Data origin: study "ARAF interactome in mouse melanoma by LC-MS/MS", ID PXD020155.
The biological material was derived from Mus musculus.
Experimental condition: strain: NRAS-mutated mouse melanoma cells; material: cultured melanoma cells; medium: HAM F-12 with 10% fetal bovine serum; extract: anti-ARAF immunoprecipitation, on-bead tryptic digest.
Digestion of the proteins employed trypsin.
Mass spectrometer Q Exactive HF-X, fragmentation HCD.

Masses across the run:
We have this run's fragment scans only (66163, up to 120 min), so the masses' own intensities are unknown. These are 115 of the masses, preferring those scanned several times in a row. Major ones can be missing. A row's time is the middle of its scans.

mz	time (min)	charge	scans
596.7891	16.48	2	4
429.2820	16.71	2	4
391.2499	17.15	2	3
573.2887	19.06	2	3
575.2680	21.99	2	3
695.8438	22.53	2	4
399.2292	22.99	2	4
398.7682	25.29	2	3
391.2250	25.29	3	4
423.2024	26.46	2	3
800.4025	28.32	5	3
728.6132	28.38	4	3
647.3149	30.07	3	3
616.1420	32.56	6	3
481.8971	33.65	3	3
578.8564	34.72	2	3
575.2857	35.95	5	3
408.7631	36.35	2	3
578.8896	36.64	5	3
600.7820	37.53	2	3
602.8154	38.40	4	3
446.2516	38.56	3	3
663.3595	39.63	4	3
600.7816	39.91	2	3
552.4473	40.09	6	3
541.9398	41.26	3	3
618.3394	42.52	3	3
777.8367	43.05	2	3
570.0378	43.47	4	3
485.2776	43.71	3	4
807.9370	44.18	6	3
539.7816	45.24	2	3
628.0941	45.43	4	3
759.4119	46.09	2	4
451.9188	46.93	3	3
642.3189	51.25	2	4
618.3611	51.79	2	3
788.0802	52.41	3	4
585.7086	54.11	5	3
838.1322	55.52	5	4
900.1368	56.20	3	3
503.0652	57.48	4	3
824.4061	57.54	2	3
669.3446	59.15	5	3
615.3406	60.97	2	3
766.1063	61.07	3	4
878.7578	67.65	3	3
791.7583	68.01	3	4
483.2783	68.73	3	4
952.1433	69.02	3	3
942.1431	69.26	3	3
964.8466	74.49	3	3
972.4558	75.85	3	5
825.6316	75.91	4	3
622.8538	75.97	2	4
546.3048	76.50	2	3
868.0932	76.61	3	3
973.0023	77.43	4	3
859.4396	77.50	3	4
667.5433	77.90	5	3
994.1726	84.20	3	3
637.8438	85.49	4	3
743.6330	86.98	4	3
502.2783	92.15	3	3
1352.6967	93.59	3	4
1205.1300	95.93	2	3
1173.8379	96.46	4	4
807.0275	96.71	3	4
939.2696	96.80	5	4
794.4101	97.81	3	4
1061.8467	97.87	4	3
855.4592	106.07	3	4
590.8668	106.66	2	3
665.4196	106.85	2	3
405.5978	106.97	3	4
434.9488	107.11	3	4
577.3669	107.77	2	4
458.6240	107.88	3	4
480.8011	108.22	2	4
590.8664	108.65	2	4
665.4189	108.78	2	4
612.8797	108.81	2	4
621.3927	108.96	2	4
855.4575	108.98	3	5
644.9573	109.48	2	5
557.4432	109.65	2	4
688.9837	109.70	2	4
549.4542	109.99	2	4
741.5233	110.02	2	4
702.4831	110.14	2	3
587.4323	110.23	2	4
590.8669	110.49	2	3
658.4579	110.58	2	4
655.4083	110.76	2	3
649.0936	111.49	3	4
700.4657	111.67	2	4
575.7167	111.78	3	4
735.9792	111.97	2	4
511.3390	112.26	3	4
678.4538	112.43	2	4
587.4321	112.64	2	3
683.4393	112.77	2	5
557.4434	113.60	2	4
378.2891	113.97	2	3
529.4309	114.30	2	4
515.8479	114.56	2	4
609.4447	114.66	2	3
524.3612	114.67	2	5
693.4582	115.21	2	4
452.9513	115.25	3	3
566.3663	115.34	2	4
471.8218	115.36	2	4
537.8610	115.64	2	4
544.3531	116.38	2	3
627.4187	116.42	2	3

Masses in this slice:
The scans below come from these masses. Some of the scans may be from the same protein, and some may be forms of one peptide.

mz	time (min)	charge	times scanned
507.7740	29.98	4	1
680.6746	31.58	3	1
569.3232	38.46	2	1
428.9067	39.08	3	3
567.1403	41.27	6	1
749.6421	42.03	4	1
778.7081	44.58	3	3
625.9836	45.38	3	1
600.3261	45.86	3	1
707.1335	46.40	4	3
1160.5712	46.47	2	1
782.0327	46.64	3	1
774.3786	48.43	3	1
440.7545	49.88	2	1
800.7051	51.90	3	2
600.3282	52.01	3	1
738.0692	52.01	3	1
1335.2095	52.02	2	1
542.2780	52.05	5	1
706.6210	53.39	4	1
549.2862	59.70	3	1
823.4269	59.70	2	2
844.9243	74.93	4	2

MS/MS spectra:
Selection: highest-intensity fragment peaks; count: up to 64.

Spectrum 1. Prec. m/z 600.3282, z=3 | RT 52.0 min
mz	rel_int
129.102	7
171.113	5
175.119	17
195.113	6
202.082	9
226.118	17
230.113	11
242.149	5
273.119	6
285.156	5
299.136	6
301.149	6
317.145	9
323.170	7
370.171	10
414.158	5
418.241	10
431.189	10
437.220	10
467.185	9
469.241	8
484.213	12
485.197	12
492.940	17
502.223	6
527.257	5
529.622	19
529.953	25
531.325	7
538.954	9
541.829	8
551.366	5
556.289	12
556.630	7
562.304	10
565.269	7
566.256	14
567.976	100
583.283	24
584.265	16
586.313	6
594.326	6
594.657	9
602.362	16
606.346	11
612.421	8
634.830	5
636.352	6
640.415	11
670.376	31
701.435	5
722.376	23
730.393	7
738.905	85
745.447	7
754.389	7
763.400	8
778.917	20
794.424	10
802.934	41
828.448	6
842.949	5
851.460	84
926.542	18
Assigned peaks: 175.119 y1, 418.241 y4, 531.325 y5, 602.362 y6, 701.435 y7, 926.542 y10, 541.829 y11++, 606.346 y12++, 670.376 y13++, 738.905 y14++, 492.940 y14+++, 802.934 y15++, 851.460 y16++, 567.976 y16+++, 195.113 b2, 323.170 b3, 437.220 b7++, 634.830 b12++, 763.400 b15++, 730.393 y14-NH3++, 794.424 y15-NH3++, 842.949 y16-NH3++, 754.389 b15-H2O++, 594.326 precursor-H2O+++, 594.657 precursor-NH3+++, 171.113 internal AV, 226.118 internal PQ, 242.149 internal AVA
Top candidate: PPQHQERPGAVAIGSVR (99%)

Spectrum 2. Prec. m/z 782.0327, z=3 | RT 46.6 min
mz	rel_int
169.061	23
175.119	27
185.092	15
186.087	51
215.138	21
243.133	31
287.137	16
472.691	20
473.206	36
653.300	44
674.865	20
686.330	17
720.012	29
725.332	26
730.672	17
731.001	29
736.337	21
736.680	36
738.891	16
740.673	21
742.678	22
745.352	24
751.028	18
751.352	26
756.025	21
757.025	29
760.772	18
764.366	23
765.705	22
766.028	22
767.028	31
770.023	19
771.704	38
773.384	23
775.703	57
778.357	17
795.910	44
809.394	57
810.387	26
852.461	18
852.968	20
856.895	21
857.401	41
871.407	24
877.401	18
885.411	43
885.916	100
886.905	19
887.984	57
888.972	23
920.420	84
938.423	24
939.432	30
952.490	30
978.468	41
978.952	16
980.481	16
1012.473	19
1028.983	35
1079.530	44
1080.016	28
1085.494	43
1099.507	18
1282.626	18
Assigned peaks: 175.119 y1, 653.300 y5, 809.394 y7, 978.952 y18++, 1080.016 y20++, 186.087 b2, 287.137 b3, 952.490 b10, 1085.494 b21++, 473.206 y4-NH3, 472.691 y8-H2O++, 877.401 y16-H2O++, 169.061 b2-NH3
Top candidate: GQTTGKGPPQSPVFEGVYNNSR plus an aluminium ion in place of three protons (+23.958 Da), site not determined (40%)

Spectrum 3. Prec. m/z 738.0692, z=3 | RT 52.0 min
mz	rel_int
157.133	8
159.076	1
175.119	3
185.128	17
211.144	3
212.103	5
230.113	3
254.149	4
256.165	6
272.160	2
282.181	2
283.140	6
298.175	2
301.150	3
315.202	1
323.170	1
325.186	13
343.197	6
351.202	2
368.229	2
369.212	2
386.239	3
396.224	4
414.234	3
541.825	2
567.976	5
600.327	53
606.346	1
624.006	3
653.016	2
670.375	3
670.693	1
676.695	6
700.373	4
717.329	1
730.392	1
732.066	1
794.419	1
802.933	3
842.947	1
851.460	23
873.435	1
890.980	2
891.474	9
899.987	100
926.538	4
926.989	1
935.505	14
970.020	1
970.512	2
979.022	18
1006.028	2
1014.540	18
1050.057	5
Compared with scan 1, the neutral mass is about 413.22 Da heavier. Recurring here: scan 1's y1, y10, y11++, y12++, y13++, y15++ and y16++.
Assigned peaks: 175.119 y1, 926.538 y10, 541.825 y11++, 606.346 y12++, 670.375 y13++, 802.933 y15++, 851.460 y16++, 899.987 y17++, 935.505 y18++, 979.022 y19++, 653.016 y19+++, 1014.540 y20++, 676.695 y20+++, 1050.057 y21++, 700.373 y21+++, 185.128 b2, 256.165 b3, 343.197 b4, 414.234 b5, 730.392 y14-NH3++, 794.419 y15-NH3++, 842.947 y16-NH3++, 890.980 y17-H2O++, 891.474 y17-NH3++, 926.989 y18-NH3++, 970.512 y19-NH3++, 1006.028 y20-NH3++, 325.186 b4-H2O, 396.224 b5-H2O, 157.133 a2, 315.202 a4, 386.239 a5, 732.066 precursor-H2O+++, 159.076 internal AS, 212.103 internal AAS-H2O, 230.113 internal AAS, 301.150 internal AASA, 323.170 internal PPQ, 717.329 internal PPQHQE
Top candidate: LAASAPPQHQERPGAVAIGSVR (99%)

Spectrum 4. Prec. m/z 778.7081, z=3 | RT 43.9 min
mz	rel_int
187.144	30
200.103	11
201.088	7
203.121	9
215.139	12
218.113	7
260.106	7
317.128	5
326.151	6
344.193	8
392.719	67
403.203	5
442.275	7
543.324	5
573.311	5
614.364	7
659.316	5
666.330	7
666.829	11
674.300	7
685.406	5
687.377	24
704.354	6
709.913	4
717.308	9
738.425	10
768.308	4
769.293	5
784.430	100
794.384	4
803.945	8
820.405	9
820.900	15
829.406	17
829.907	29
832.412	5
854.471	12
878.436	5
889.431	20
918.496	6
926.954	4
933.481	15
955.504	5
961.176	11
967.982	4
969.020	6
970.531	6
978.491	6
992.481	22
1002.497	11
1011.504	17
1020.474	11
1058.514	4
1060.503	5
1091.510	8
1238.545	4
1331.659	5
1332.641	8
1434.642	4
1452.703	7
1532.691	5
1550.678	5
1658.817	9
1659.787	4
Assigned peaks: 687.377 y7, 344.193 y7++, 784.430 y8, 392.719 y8++, 970.531 y10, 933.481 y19++, 215.139 b2, 1550.678 b15, 967.982 y20-H3PO4++, 1011.504 y21-H3PO4++, 717.308 b14-H2O++, 1452.703 b15-H3PO4, 187.144 a2, 201.088 internal EA
Top candidate: TLSS(ph)PSNRPSGEASVPPTSAVGR (85%)

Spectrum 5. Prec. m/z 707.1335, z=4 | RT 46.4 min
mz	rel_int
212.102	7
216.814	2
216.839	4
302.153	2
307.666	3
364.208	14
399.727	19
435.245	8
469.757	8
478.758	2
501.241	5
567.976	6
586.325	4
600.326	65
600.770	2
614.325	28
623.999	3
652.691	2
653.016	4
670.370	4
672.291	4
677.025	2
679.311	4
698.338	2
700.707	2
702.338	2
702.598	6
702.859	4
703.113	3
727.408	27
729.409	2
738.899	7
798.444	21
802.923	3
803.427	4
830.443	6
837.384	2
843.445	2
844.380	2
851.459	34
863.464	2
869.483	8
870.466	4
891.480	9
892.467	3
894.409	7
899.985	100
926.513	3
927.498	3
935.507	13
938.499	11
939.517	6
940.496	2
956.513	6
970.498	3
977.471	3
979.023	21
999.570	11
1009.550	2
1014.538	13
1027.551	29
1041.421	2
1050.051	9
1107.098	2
Against scan 3, the neutral mass is about 613.32 Da heavier. Recurring here: that scan's y13++, y16++, y17++, y18++, y19++, y19+++, y20++ and y21++. Moved by the same mass: scan 3's b2 to 798.444 (b8 here), b3 to 869.483 (b9 here), b4 to 956.513 (b10 here), b5 to 1027.551 (b11 here).
Assigned peaks: 670.370 y13++, 738.899 y14++, 851.459 y16++, 567.976 y16+++, 899.985 y17++, 600.326 y17+++, 935.507 y18++, 623.999 y18+++, 979.023 y19++, 653.016 y19+++, 1014.538 y20++, 1050.051 y21++, 501.241 b5, 614.325 b6, 307.666 b6++, 727.408 b7, 364.208 b7++, 798.444 b8, 399.727 b8++, 869.483 b9, 435.245 b9++, 956.513 b10, 478.758 b10++, 1027.551 b11, 803.427 b24+++, 891.480 y17-NH3++, 970.498 y19-NH3++, 938.499 b10-H2O, 469.757 b10-H2O++, 586.325 a6
Top candidate: RGAESILAASAPPQHQERPGAVAIGSVR (90%)

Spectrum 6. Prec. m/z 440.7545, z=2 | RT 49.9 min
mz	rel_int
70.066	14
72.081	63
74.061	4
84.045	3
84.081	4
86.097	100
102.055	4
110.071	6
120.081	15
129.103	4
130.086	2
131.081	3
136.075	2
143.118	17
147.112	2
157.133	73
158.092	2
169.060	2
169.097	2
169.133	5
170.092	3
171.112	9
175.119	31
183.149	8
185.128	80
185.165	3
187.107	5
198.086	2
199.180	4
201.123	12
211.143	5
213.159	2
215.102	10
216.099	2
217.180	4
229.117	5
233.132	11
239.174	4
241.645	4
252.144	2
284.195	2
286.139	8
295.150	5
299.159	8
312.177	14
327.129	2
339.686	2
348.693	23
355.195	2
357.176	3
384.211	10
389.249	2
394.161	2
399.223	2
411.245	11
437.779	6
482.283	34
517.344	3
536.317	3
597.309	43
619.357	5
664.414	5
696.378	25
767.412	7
Assigned peaks: 175.119 y1, 312.177 y2, 411.245 y3, 482.283 y4, 241.645 y4++, 597.309 y5, 299.159 y5++, 696.378 y6, 348.693 y6++, 767.412 y7, 384.211 y7++, 185.128 b2, 284.195 b3, 399.223 b4, 158.092 y1-NH3, 295.150 y2-NH3, 233.132 y4-NH3++, 339.686 y6-H2O++, 157.133 a2, 143.118 internal AV-CO, 171.112 internal AV, 187.107 internal VD-CO, 215.102 internal VD, 286.139 internal AVD, 357.176 internal AVDA, 72.081 imm. V, 86.097 imm. L/I, 110.071 imm. H
Top candidate: LAVDAVHR (99%)

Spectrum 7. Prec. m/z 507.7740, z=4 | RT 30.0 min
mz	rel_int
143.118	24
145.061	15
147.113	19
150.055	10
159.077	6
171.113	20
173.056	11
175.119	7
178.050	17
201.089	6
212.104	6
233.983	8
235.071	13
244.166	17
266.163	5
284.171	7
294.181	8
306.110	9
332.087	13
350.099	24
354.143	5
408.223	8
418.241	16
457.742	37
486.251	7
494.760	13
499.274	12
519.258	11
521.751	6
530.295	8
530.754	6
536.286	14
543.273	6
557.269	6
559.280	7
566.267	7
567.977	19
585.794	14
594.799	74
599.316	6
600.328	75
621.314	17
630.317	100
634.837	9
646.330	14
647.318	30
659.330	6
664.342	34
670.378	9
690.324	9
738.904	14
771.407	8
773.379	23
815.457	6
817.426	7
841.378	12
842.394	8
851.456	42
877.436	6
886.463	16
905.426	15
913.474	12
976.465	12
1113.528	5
Compared with scan 3, the neutral mass is about 184.12 Da lighter. Shared peaks include scan 3's y1, y13++ and y16++. Shifted by that mass: that scan's b4 to 159.077 (b2 here).
Assigned peaks: 175.119 y1, 418.241 y4, 266.163 y5++, 670.378 y13++, 738.904 y14++, 851.456 y16++, 567.977 y16+++, 600.328 y17+++, 159.077 b2, 212.104 b3-H2O
Top candidate: ASAPPQHQERPGAVAIGSVR (85%)

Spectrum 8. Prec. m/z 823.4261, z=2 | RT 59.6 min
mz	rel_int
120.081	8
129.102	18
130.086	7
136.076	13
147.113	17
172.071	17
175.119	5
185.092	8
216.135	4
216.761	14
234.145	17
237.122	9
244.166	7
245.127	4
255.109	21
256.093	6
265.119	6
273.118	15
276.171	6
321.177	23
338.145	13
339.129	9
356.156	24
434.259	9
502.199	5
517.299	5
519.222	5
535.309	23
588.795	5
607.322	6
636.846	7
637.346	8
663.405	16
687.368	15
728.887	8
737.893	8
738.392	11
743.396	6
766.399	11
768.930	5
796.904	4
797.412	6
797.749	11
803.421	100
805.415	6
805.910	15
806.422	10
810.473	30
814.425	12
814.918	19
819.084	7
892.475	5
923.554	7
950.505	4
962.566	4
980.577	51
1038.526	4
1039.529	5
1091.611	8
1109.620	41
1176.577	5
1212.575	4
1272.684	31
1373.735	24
Assigned peaks: 147.113 y1, 234.145 y2, 321.177 y3, 434.259 y4, 535.309 y5, 663.405 y6, 810.473 y7, 923.554 y8, 980.577 y9, 1109.620 y10, 1272.684 y11, 636.846 y11++, 1373.735 y12, 687.368 y12++, 737.893 y13++, 766.399 y14++, 172.071 b2, 273.118 b3, 1212.575 b11, 129.102 y1-H2O, 130.086 y1-NH3, 216.135 y2-H2O, 517.299 y5-H2O, 962.566 y9-H2O, 1091.611 y10-H2O, 728.887 y13-H2O++, 255.109 b3-H2O, 256.093 b3-NH3, 356.156 b4-H2O, 519.222 b5-H2O, 245.127 a3, 814.425 precursor-H2O++, 814.918 precursor-NH3++, 237.122 internal TY-CO, 265.119 internal TY, 276.171 internal FK, 120.081 imm. F, 136.076 imm. Y, 637.346 y11++ isotope, 738.392 y13++ isotope
Top candidate: NGTTYEGIFKTLSSK (99%)

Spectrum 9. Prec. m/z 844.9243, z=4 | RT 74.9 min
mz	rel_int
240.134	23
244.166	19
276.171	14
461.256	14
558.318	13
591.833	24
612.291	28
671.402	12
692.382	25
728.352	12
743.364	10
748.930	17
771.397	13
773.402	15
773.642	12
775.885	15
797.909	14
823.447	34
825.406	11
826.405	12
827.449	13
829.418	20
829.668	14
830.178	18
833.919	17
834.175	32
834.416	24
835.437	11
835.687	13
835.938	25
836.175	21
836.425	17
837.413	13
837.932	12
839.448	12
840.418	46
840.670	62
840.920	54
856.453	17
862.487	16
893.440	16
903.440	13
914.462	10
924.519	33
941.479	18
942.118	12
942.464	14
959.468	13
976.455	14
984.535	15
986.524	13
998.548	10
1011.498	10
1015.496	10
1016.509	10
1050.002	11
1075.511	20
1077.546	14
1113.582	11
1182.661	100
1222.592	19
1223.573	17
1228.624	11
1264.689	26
Assigned peaks: nothing assigned
Top candidate: not identified

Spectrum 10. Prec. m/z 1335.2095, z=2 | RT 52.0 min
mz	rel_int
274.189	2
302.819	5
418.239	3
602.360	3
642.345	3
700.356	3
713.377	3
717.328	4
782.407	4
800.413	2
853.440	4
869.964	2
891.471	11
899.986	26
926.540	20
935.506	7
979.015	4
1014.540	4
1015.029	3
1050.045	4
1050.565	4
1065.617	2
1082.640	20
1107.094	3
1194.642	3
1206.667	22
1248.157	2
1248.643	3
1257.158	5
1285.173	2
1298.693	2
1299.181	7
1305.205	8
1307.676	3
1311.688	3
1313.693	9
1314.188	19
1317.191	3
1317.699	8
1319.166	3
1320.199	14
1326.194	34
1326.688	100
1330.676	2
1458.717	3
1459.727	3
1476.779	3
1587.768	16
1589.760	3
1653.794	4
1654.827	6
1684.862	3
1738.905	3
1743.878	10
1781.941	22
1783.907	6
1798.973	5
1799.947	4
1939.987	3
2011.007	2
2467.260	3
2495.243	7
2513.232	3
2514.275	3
Against scan 5, the neutral mass is about 156.10 Da lighter. Shared peaks include that scan's y17++, y18++, y19++, y20++ and y21++. Moved by the same mass: that scan's b8 to 642.345 (b7 here), b9 to 713.377 (b8 here), b10 to 800.413 (b9 here).
Assigned peaks: 274.189 y2, 418.239 y4, 602.360 y6, 926.540 y10, 1082.640 y11, 1476.779 y14, 1798.973 y17, 899.986 y17++, 935.506 y18++, 979.015 y19++, 1014.540 y20++, 1050.045 y21++, 1206.667 y24++, 642.345 b7, 713.377 b8, 800.413 b9, 1330.676 b14, 1458.717 b15, 1587.768 b16, 1743.878 b17, 1248.157 b26++, 1065.617 y11-NH3, 1194.642 y12-NH3, 1684.862 y16-NH3, 1781.941 y17-NH3, 891.471 y17-NH3++, 1939.987 y19-NH3, 782.407 b9-H2O, 853.440 b10-H2O, 1326.194 precursor-H2O++, 1326.688 precursor-NH3++, 717.328 internal PPQHQE, 1459.727 b15 isotope
Top candidate: GAESILAASAPPQHQERPGAVAIGSVR (99%)

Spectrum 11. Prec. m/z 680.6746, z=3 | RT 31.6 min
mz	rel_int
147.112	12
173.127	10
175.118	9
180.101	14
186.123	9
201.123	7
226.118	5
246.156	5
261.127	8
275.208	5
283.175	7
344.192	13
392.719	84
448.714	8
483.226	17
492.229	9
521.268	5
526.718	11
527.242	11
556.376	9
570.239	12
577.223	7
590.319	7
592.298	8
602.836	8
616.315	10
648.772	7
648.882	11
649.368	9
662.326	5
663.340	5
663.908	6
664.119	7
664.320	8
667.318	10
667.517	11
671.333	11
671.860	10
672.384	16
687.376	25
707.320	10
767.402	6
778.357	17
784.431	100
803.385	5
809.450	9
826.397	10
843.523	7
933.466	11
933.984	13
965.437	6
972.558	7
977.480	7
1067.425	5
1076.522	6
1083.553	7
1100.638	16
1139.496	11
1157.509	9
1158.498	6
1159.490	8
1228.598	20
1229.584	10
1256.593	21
Against scan 4, this peptide measures about 294.10 Da lighter. Recurring here: that scan's y7, y7++, y8 and y8++. Moved by the same mass: scan 4's b15 to 1256.593 (b13 here).
Assigned peaks: 175.118 y1, 590.319 y6, 687.376 y7, 344.192 y7++, 784.431 y8, 392.719 y8++, 1157.509 b12, 1256.593 b13, 767.402 y8-NH3, 1139.496 b12-H2O
Top candidate: SSPSNRPSGEASVPPTSAVGR (90%)

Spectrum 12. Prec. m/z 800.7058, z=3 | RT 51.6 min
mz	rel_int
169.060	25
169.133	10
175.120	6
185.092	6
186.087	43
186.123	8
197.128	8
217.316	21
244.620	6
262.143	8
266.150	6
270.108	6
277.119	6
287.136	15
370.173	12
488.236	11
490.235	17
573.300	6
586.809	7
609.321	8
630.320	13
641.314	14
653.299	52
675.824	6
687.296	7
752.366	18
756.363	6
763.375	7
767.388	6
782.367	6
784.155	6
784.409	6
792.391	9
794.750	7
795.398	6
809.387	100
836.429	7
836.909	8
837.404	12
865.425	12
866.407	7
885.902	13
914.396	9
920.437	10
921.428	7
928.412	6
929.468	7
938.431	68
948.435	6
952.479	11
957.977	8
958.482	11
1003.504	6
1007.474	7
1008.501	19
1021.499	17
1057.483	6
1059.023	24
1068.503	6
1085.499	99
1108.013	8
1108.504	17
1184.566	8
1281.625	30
Assigned peaks: 175.120 y1, 490.235 y4, 653.299 y5, 752.366 y6, 809.387 y7, 938.431 y8, 1085.499 y9, 1184.566 y10, 1281.625 y11, 641.314 y11++, 885.902 y15++, 914.396 y16++, 1057.483 y19++, 1108.013 y20++, 186.087 b2, 287.136 b3, 573.300 b6, 630.320 b7, 952.479 b10, 675.824 y12-H3PO4++, 836.909 y15-H3PO4++, 865.425 y16-H3PO4++, 929.468 y17-H3PO4++, 957.977 y18-H3PO4++, 1008.501 y19-H3PO4++, 1059.023 y20-H3PO4++, 169.060 b2-NH3, 270.108 b3-NH3, 370.173 b4-H2O, 1021.499 b11-H3PO4, 609.321 b13-H3PO4++, 169.133 internal PV-CO, 186.123 internal GK, 197.128 internal PV, 277.119 internal FE, 837.404 y15-H3PO4++ isotope, 958.482 y18-H3PO4++ isotope
Top candidate: GQTTGKGPPQS(ph)PVFEGVYNNSR (99%)

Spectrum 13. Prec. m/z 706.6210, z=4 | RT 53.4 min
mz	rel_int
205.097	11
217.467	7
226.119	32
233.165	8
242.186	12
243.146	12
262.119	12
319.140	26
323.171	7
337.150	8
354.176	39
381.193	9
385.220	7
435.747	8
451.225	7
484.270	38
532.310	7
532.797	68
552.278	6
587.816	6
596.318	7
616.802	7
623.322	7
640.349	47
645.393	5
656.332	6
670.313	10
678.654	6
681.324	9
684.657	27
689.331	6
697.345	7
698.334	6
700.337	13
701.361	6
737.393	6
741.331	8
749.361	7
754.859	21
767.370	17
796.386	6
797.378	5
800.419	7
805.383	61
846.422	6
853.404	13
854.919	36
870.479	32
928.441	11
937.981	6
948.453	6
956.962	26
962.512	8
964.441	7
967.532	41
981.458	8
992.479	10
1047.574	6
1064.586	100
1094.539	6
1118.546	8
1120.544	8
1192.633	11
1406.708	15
Assigned peaks: 870.479 y8, 435.747 y8++, 967.532 y9, 484.270 y9++, 1064.586 y10, 532.797 y10++, 640.349 b5, 962.512 b8, 596.318 b10++, 1406.708 b12, 587.816 y11-H2O++, 623.322 b5-NH3, 323.171 internal PQP, 354.176 internal PQQ, 552.278 internal PPQQT, 670.313 internal PQQTSQ
Top candidate: (ac)-MLKPQPPQQTSQPQQPPPTQQAVAR (90%)

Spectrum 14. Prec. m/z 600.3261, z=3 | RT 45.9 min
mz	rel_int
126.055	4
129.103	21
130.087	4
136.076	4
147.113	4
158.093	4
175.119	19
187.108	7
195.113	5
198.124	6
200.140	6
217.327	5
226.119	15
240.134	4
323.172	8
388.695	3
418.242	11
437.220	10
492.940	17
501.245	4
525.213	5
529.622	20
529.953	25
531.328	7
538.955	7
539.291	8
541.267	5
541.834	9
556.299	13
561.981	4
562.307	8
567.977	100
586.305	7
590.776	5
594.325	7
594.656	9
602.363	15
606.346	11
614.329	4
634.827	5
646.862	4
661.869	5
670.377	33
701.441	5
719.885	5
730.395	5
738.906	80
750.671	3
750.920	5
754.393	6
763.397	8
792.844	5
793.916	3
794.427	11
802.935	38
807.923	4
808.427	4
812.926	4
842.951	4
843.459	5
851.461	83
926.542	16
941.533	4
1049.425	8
Same precursor as scan 1, but 6 min earlier. The peaks in common include scan 1's y10, y12++, y13++, y14++, y14+++, y15++, y16++ and y16+++.
Assigned peaks: 175.119 y1, 418.242 y4, 531.328 y5, 602.363 y6, 926.542 y10, 606.346 y12++, 670.377 y13++, 738.906 y14++, 492.940 y14+++, 802.935 y15++, 851.461 y16++, 567.977 y16+++, 195.113 b2, 323.172 b3, 437.220 b7++, 634.827 b12++, 719.885 b14++, 763.397 b15++, 812.926 b16++, 158.093 y1-NH3, 661.869 y13-NH3++, 730.395 y14-NH3++, 794.427 y15-NH3++, 842.951 y16-NH3++, 541.267 b10-NH3++, 754.393 b15-H2O++, 594.325 precursor-H2O+++, 594.656 precursor-NH3+++, 187.108 internal SV, 198.124 internal PQ-CO, 226.119 internal PQ, 843.459 y16-NH3++ isotope
Top candidate: PPQHQERPGAVAIGSVR (99%)

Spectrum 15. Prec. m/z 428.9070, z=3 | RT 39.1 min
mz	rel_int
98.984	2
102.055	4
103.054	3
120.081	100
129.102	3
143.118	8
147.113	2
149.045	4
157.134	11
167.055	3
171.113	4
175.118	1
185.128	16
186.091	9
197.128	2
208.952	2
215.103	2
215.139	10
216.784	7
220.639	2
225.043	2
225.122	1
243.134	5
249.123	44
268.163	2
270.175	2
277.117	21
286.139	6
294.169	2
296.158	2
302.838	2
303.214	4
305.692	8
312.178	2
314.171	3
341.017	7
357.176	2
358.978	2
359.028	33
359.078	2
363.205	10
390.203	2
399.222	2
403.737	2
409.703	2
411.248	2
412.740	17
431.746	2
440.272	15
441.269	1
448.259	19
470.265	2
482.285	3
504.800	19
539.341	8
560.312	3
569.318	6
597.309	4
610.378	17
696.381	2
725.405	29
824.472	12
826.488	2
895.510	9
Assigned peaks: 147.113 y1, 303.214 y2, 440.272 y3, 220.639 y3++, 539.341 y4, 270.175 y4++, 610.378 y5, 305.692 y5++, 725.405 y6, 363.205 y6++, 824.472 y7, 412.740 y7++, 895.510 y8, 448.259 y8++, 504.800 y9++, 569.318 y10++, 277.117 b2, 390.203 b3, 560.312 b5, 129.102 y1-H2O, 403.737 y7-H2O++, 249.123 a2, 143.118 internal AV-CO, 157.134 internal LA-CO, 171.113 internal AV, 185.128 internal LA, 215.103 internal VD, 215.139 internal EL-CO, 225.122 internal EL-H2O, 243.134 internal EL, 286.139 internal AVD, 294.169 internal HR, 296.158 internal ELA-H2O, 314.171 internal ELA, 357.176 internal AVDA, 399.222 internal LAVD, 102.055 imm. E, 120.081 imm. F
Top candidate: FELAVDAVHRK (99%)

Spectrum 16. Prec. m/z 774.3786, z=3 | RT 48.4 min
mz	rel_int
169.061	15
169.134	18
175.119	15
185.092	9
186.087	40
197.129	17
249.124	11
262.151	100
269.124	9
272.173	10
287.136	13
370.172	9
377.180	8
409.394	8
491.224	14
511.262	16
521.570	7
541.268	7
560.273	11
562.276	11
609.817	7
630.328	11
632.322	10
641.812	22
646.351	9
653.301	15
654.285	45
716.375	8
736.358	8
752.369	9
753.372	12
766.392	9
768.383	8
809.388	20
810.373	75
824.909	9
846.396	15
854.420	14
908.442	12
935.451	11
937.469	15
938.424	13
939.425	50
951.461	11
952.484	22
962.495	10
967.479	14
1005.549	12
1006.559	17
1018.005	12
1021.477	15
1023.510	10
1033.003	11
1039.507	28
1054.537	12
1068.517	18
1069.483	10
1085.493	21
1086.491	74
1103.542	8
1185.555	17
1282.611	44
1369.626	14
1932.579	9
Compared with scan 12, this peptide measures about 78.98 Da lighter. Shared peaks include that scan's b2, b3, b7, b10 and y1. Shifted by that mass, divided by the ion's charge: that scan's y15++ to 846.396, y19++ to 1018.005, y20++ to 1068.517.
Assigned peaks: 175.119 y1, 262.151 y2, 377.180 y3, 491.224 y4, 654.285 y5, 810.373 y7, 939.425 y8, 1086.491 y9, 1185.555 y10, 1282.611 y11, 641.812 y11++, 1369.626 y12, 846.396 y15++, 967.479 y18++, 1018.005 y19++, 1068.517 y20++, 186.087 b2, 287.136 b3, 630.328 b7, 952.484 b10, 1039.507 b11, 169.061 b2-NH3, 269.124 b3-H2O, 370.172 b4-H2O, 935.451 b10-NH3, 511.262 b11-H2O++, 560.273 b12-NH3++, 609.817 b13-NH3++, 1021.477 b20-H2O++, 768.383 precursor-H2O+++, 169.134 internal PV-CO, 185.092 internal SP, 197.129 internal PV
Top candidate: GQTTGKGPPQSPVFEGVYNN(deam)SR (98%)

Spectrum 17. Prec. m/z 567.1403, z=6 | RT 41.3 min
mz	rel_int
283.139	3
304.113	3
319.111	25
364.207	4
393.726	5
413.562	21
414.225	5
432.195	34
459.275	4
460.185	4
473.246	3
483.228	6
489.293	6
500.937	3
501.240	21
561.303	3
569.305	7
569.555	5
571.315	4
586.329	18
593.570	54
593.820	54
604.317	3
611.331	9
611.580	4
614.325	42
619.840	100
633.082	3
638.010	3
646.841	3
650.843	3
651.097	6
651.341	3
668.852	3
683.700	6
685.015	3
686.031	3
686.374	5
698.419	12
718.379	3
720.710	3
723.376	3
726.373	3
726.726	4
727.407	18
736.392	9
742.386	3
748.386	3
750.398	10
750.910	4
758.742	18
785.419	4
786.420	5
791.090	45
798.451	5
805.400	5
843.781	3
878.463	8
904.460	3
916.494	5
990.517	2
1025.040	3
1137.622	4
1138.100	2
Relative to scan 5, this peptide measures about 572.29 Da heavier. Shared peaks include that scan's b5, b6, b7, b7++ and b8. Moved by the same mass, divided by the ion's charge: scan 5's y14++ to 1025.040 (y20++ here), y16+++ to 758.742 (y22+++ here), y17+++ to 791.090 (y23+++ here), y19+++ to 843.781 (y25+++ here).
Assigned peaks: 990.517 y10, 638.010 y19+++, 1025.040 y20++, 683.700 y20+++, 758.742 y22+++, 791.090 y23+++, 843.781 y25+++, 501.240 b5, 614.325 b6, 727.407 b7, 364.207 b7++, 798.451 b8, 611.331 b13++, 916.494 y9-NH3, 483.228 b5-H2O, 473.246 a5, 586.329 a6
Top candidate: RGAESILAASAPPQHQERPGAVAIGSVRGQTTGK (90%)

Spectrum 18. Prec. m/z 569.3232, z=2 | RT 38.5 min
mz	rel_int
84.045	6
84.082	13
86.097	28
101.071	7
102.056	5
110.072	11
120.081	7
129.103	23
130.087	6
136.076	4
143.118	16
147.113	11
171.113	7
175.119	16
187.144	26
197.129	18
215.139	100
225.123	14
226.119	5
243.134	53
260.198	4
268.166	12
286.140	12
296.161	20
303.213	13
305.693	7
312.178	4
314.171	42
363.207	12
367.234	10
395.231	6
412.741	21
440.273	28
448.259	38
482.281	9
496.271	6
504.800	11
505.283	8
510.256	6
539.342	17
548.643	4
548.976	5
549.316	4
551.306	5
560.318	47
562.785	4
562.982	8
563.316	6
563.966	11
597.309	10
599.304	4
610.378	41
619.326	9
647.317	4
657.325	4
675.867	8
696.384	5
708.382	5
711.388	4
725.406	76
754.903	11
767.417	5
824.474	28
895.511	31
Against scan 15, this peptide measures about 147.07 Da lighter. Recurring here: scan 15's y5++, y6, y6++, y7, y7++, y8, y8++ and y9++. Shifted by that mass: scan 15's b3 to 243.134 (b2 here).
Assigned peaks: 147.113 y1, 303.213 y2, 440.273 y3, 539.342 y4, 610.378 y5, 305.693 y5++, 725.406 y6, 363.207 y6++, 824.474 y7, 412.741 y7++, 895.511 y8, 448.259 y8++, 504.800 y9++, 243.134 b2, 314.171 b3, 599.304 b6, 496.271 b9++, 129.103 y1-H2O, 130.087 y1-NH3, 708.382 y6-NH3, 225.123 b2-H2O, 296.161 b3-H2O, 395.231 b4-H2O, 510.256 b5-H2O, 102.056 a1, 215.139 a2, 560.318 precursor-H2O++, 143.118 internal AV-CO, 171.113 internal AV, 286.140 internal AVD, 84.045 imm. E-H2O, 84.082 imm. K-NH3, 86.097 imm. L/I, 110.072 imm. H
Top candidate: ELAVDAVHRK (99%)

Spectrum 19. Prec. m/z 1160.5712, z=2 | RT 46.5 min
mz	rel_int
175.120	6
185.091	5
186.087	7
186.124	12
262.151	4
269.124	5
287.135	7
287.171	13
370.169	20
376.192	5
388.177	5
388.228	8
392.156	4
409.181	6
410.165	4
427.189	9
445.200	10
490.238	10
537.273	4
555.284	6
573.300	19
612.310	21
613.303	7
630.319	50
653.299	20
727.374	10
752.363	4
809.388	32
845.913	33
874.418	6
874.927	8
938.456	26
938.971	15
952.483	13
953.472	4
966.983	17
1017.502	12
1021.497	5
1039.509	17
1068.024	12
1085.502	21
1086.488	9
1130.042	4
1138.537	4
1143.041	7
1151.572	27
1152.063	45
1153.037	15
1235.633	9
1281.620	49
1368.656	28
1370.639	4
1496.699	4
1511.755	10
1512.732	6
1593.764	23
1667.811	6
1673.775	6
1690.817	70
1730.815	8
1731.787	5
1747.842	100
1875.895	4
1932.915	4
Compared with scan 16, the neutral mass is about 0.99 Da lighter. Shared peaks include that scan's b2, b3, b7, b10, b11, y1 and y2. Moved by the same mass: that scan's y3 to 376.192, y4 to 490.238, y5 to 653.299, y7 to 809.388, y9 to 1085.502.
Assigned peaks: 175.120 y1, 262.151 y2, 376.192 y3, 490.238 y4, 653.299 y5, 752.363 y6, 809.388 y7, 1085.502 y9, 1281.620 y11, 1368.656 y12, 1496.699 y13, 1593.764 y14, 1690.817 y15, 845.913 y15++, 1747.842 y16, 874.418 y16++, 938.456 y17++, 966.983 y18++, 1017.502 y19++, 1068.024 y20++, 186.087 b2, 287.135 b3, 388.177 b4, 445.200 b5, 573.300 b6, 630.319 b7, 727.374 b8, 952.483 b10, 1039.509 b11, 1235.633 b13, 1511.755 b15, 1667.811 b17, 1673.775 y15-NH3, 1730.815 y16-NH3, 269.124 b3-H2O, 370.169 b4-H2O, 427.189 b5-H2O, 555.284 b6-H2O, 612.310 b7-H2O, 613.303 b7-NH3, 1021.497 b11-H2O, 1151.572 precursor-H2O++, 1152.063 precursor-NH3++, 185.091 internal SP, 186.124 internal GK, 287.171 internal TGK, 392.156 internal YNN, 874.927 y16++ isotope
Top candidate: GQTTGKGPPQSPVFEGVYNNSR (99%)

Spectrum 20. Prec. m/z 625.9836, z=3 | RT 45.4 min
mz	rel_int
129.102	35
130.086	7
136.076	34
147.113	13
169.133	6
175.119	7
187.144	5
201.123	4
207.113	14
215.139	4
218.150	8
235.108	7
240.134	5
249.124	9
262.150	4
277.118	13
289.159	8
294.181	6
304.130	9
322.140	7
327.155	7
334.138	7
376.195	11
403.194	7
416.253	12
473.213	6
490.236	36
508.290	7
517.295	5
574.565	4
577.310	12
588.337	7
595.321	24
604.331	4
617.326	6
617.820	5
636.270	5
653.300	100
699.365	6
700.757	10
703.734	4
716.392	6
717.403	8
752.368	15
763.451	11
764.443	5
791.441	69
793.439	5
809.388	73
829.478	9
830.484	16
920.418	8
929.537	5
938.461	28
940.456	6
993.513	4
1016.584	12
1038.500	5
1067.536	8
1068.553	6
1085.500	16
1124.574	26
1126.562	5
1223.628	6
Relative to scan 19, the neutral mass is about 444.20 Da lighter. Recurring here: scan 19's y1, y2, y3, y4, y5, y6, y7 and y9. Shifted by that mass: scan 19's b10 to 508.290 (b5 here), b11 to 595.321 (b6 here), b13 to 791.441 (b8 here).
Assigned peaks: 175.119 y1, 262.150 y2, 376.195 y3, 490.236 y4, 653.300 y5, 327.155 y5++, 752.368 y6, 809.388 y7, 1085.500 y9, 508.290 b5, 595.321 b6, 791.441 b8, 1124.574 b11, 473.213 y4-NH3, 636.270 y5-NH3, 920.418 y8-H2O, 577.310 b6-H2O, 289.159 b6-H2O++, 249.124 internal FE-CO, 277.118 internal FE, 334.138 internal FEG, 136.076 imm. Y
Top candidate: KGPPQSPVFEGVYNNSR (99%)

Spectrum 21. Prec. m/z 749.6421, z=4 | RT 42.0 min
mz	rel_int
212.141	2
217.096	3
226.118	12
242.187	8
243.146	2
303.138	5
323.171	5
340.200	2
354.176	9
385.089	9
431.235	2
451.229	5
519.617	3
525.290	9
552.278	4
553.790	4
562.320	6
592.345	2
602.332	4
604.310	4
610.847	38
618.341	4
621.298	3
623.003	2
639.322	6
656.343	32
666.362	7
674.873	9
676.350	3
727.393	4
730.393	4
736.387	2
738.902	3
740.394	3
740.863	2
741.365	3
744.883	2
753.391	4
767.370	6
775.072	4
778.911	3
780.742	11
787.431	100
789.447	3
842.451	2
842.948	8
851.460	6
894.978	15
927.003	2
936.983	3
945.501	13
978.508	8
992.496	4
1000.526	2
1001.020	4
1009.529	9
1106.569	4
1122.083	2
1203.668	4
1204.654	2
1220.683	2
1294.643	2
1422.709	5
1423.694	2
Assigned peaks: 562.320 y10++, 1220.683 y11, 610.847 y11++, 674.873 y12++, 738.902 y13++, 787.431 y14++, 525.290 y14+++, 851.460 y15++, 894.978 y16++, 945.501 y17++, 1009.529 y18++, 1122.083 y20++, 780.742 y21+++, 303.138 b2, 431.235 b3, 656.343 b5, 753.391 b6, 978.508 b8, 1106.569 b9, 553.790 b9++, 604.310 b10++, 1294.643 b11, 1422.709 b12, 1203.668 y11-NH3, 602.332 y11-NH3++, 666.362 y12-NH3++, 730.393 y13-NH3++, 778.911 y14-NH3++, 842.451 y15-H2O++, 842.948 y15-NH3++, 1000.526 y18-H2O++, 1001.020 y18-NH3++, 592.345 b5-CH4SO, 639.322 b5-NH3, 226.118 internal PQ, 242.187 internal LK, 323.171 internal PQP, 354.176 internal PQQ, 451.229 internal QPPQ, 552.278 internal PPQQT
Top candidate: (ac)-M(ox)LKPQPPQQTSQPQQPPPTQQAVARR (99%)

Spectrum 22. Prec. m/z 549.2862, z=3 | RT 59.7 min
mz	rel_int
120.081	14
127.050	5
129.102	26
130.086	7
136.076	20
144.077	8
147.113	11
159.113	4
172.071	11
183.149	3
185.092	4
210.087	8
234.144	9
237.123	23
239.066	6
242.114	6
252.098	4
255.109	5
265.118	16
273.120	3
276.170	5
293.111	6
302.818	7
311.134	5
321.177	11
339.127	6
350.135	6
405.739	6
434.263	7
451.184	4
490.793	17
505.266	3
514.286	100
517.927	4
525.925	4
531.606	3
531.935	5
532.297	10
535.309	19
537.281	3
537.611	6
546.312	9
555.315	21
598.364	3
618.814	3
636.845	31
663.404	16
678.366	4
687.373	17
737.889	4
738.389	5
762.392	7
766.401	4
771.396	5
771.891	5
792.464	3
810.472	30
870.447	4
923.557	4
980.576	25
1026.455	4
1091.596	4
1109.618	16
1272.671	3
The same neutral mass as scan 8, in a different charge state and at about the same time. Shared peaks include scan 8's y8, y9, y10, y11, y11++, y12++, y13++ and y14++.
Assigned peaks: 147.113 y1, 234.144 y2, 321.177 y3, 434.263 y4, 535.309 y5, 663.404 y6, 810.472 y7, 405.739 y7++, 923.557 y8, 980.576 y9, 490.793 y9++, 1109.618 y10, 555.315 y10++, 1272.671 y11, 636.845 y11++, 687.373 y12++, 737.889 y13++, 766.401 y14++, 172.071 b2, 273.120 b3, 129.102 y1-H2O, 130.086 y1-NH3, 792.464 y7-H2O, 546.312 y10-H2O++, 678.366 y12-H2O++, 255.109 b3-H2O, 144.077 a2, 237.123 internal TY-CO, 265.118 internal TY, 276.170 internal FK, 293.111 internal YE, 350.135 internal YEG, 451.184 internal TYEG, 120.081 imm. F, 136.076 imm. Y, 738.389 y13++ isotope
Top candidate: NGTTYEGIFKTLSSK (99%)

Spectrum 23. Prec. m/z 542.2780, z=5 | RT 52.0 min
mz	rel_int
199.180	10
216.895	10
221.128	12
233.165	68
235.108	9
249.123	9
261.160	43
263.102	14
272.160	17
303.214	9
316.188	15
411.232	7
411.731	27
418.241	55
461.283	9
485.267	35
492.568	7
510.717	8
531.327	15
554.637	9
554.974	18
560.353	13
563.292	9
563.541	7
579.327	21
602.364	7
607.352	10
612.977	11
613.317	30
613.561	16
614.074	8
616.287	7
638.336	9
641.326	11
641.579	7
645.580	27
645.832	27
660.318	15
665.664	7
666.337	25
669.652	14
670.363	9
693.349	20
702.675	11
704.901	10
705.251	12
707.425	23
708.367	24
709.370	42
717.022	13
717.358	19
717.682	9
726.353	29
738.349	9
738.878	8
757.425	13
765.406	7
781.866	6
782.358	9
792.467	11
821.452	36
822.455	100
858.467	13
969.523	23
Assigned peaks: nothing assigned
Top candidate: unidentified

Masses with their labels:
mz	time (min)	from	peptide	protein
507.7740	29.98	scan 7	ASAPPQHQERPGAVAIGSVR	Atxn2l
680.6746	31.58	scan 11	SSPSNRPSGEASVPPTSAVGR	a variant or close relative of Atxn2l
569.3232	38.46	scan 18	ELAVDAVHRK	Atxn2l
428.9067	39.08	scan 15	FELAVDAVHRK	Atxn2l
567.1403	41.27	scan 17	RGAESILAASAPPQHQERPGAVAIGSVRGQTTGK	Atxn2l
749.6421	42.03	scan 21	(ac)-M(ox)LKPQPPQQTSQPQQPPPTQQAVARR	Atxn2l
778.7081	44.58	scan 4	TLSS(ph)PSNRPSGEASVPPTSAVGR	a variant or close relative of Atxn2l
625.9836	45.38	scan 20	KGPPQSPVFEGVYNNSR	Atxn2l
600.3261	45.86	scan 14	PPQHQERPGAVAIGSVR	Atxn2l
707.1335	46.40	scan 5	RGAESILAASAPPQHQERPGAVAIGSVR	Atxn2l
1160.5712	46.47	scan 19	GQTTGKGPPQSPVFEGVYNNSR	Atxn2l
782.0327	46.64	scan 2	GQTTGKGPPQSPVFEGVYNNSR, carrying an aluminium ion in place of three protons (+23.958 Da) at an undetermined site (only a guess)	Atxn2l, if the peptide is right
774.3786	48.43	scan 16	GQTTGKGPPQSPVFEGVYNN(deam)SR	Atxn2l
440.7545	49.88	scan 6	LAVDAVHR	Atxn2l
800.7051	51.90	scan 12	GQTTGKGPPQS(ph)PVFEGVYNNSR	Atxn2l
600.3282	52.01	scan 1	PPQHQERPGAVAIGSVR	Atxn2l
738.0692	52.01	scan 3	LAASAPPQHQERPGAVAIGSVR	Atxn2l
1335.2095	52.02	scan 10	GAESILAASAPPQHQERPGAVAIGSVR	Atxn2l
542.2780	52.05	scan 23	unknown	-
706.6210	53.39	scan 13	(ac)-MLKPQPPQQTSQPQQPPPTQQAVAR	Atxn2l
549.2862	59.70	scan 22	NGTTYEGIFKTLSSK	Atxn2l
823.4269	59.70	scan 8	NGTTYEGIFKTLSSK	Atxn2l
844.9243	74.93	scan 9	unknown	-

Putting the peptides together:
- Scans 1, 3, 4, 5, 6, 7, 8, 10, 11, 12, 13, 14, 15, 16, 17, 18, 19, 20, 21 and 22: 16 peptides of Ataxin-2-like protein (Atxn2l, Q7TQH0) or of its close relatives. Scan 2 may belong here too.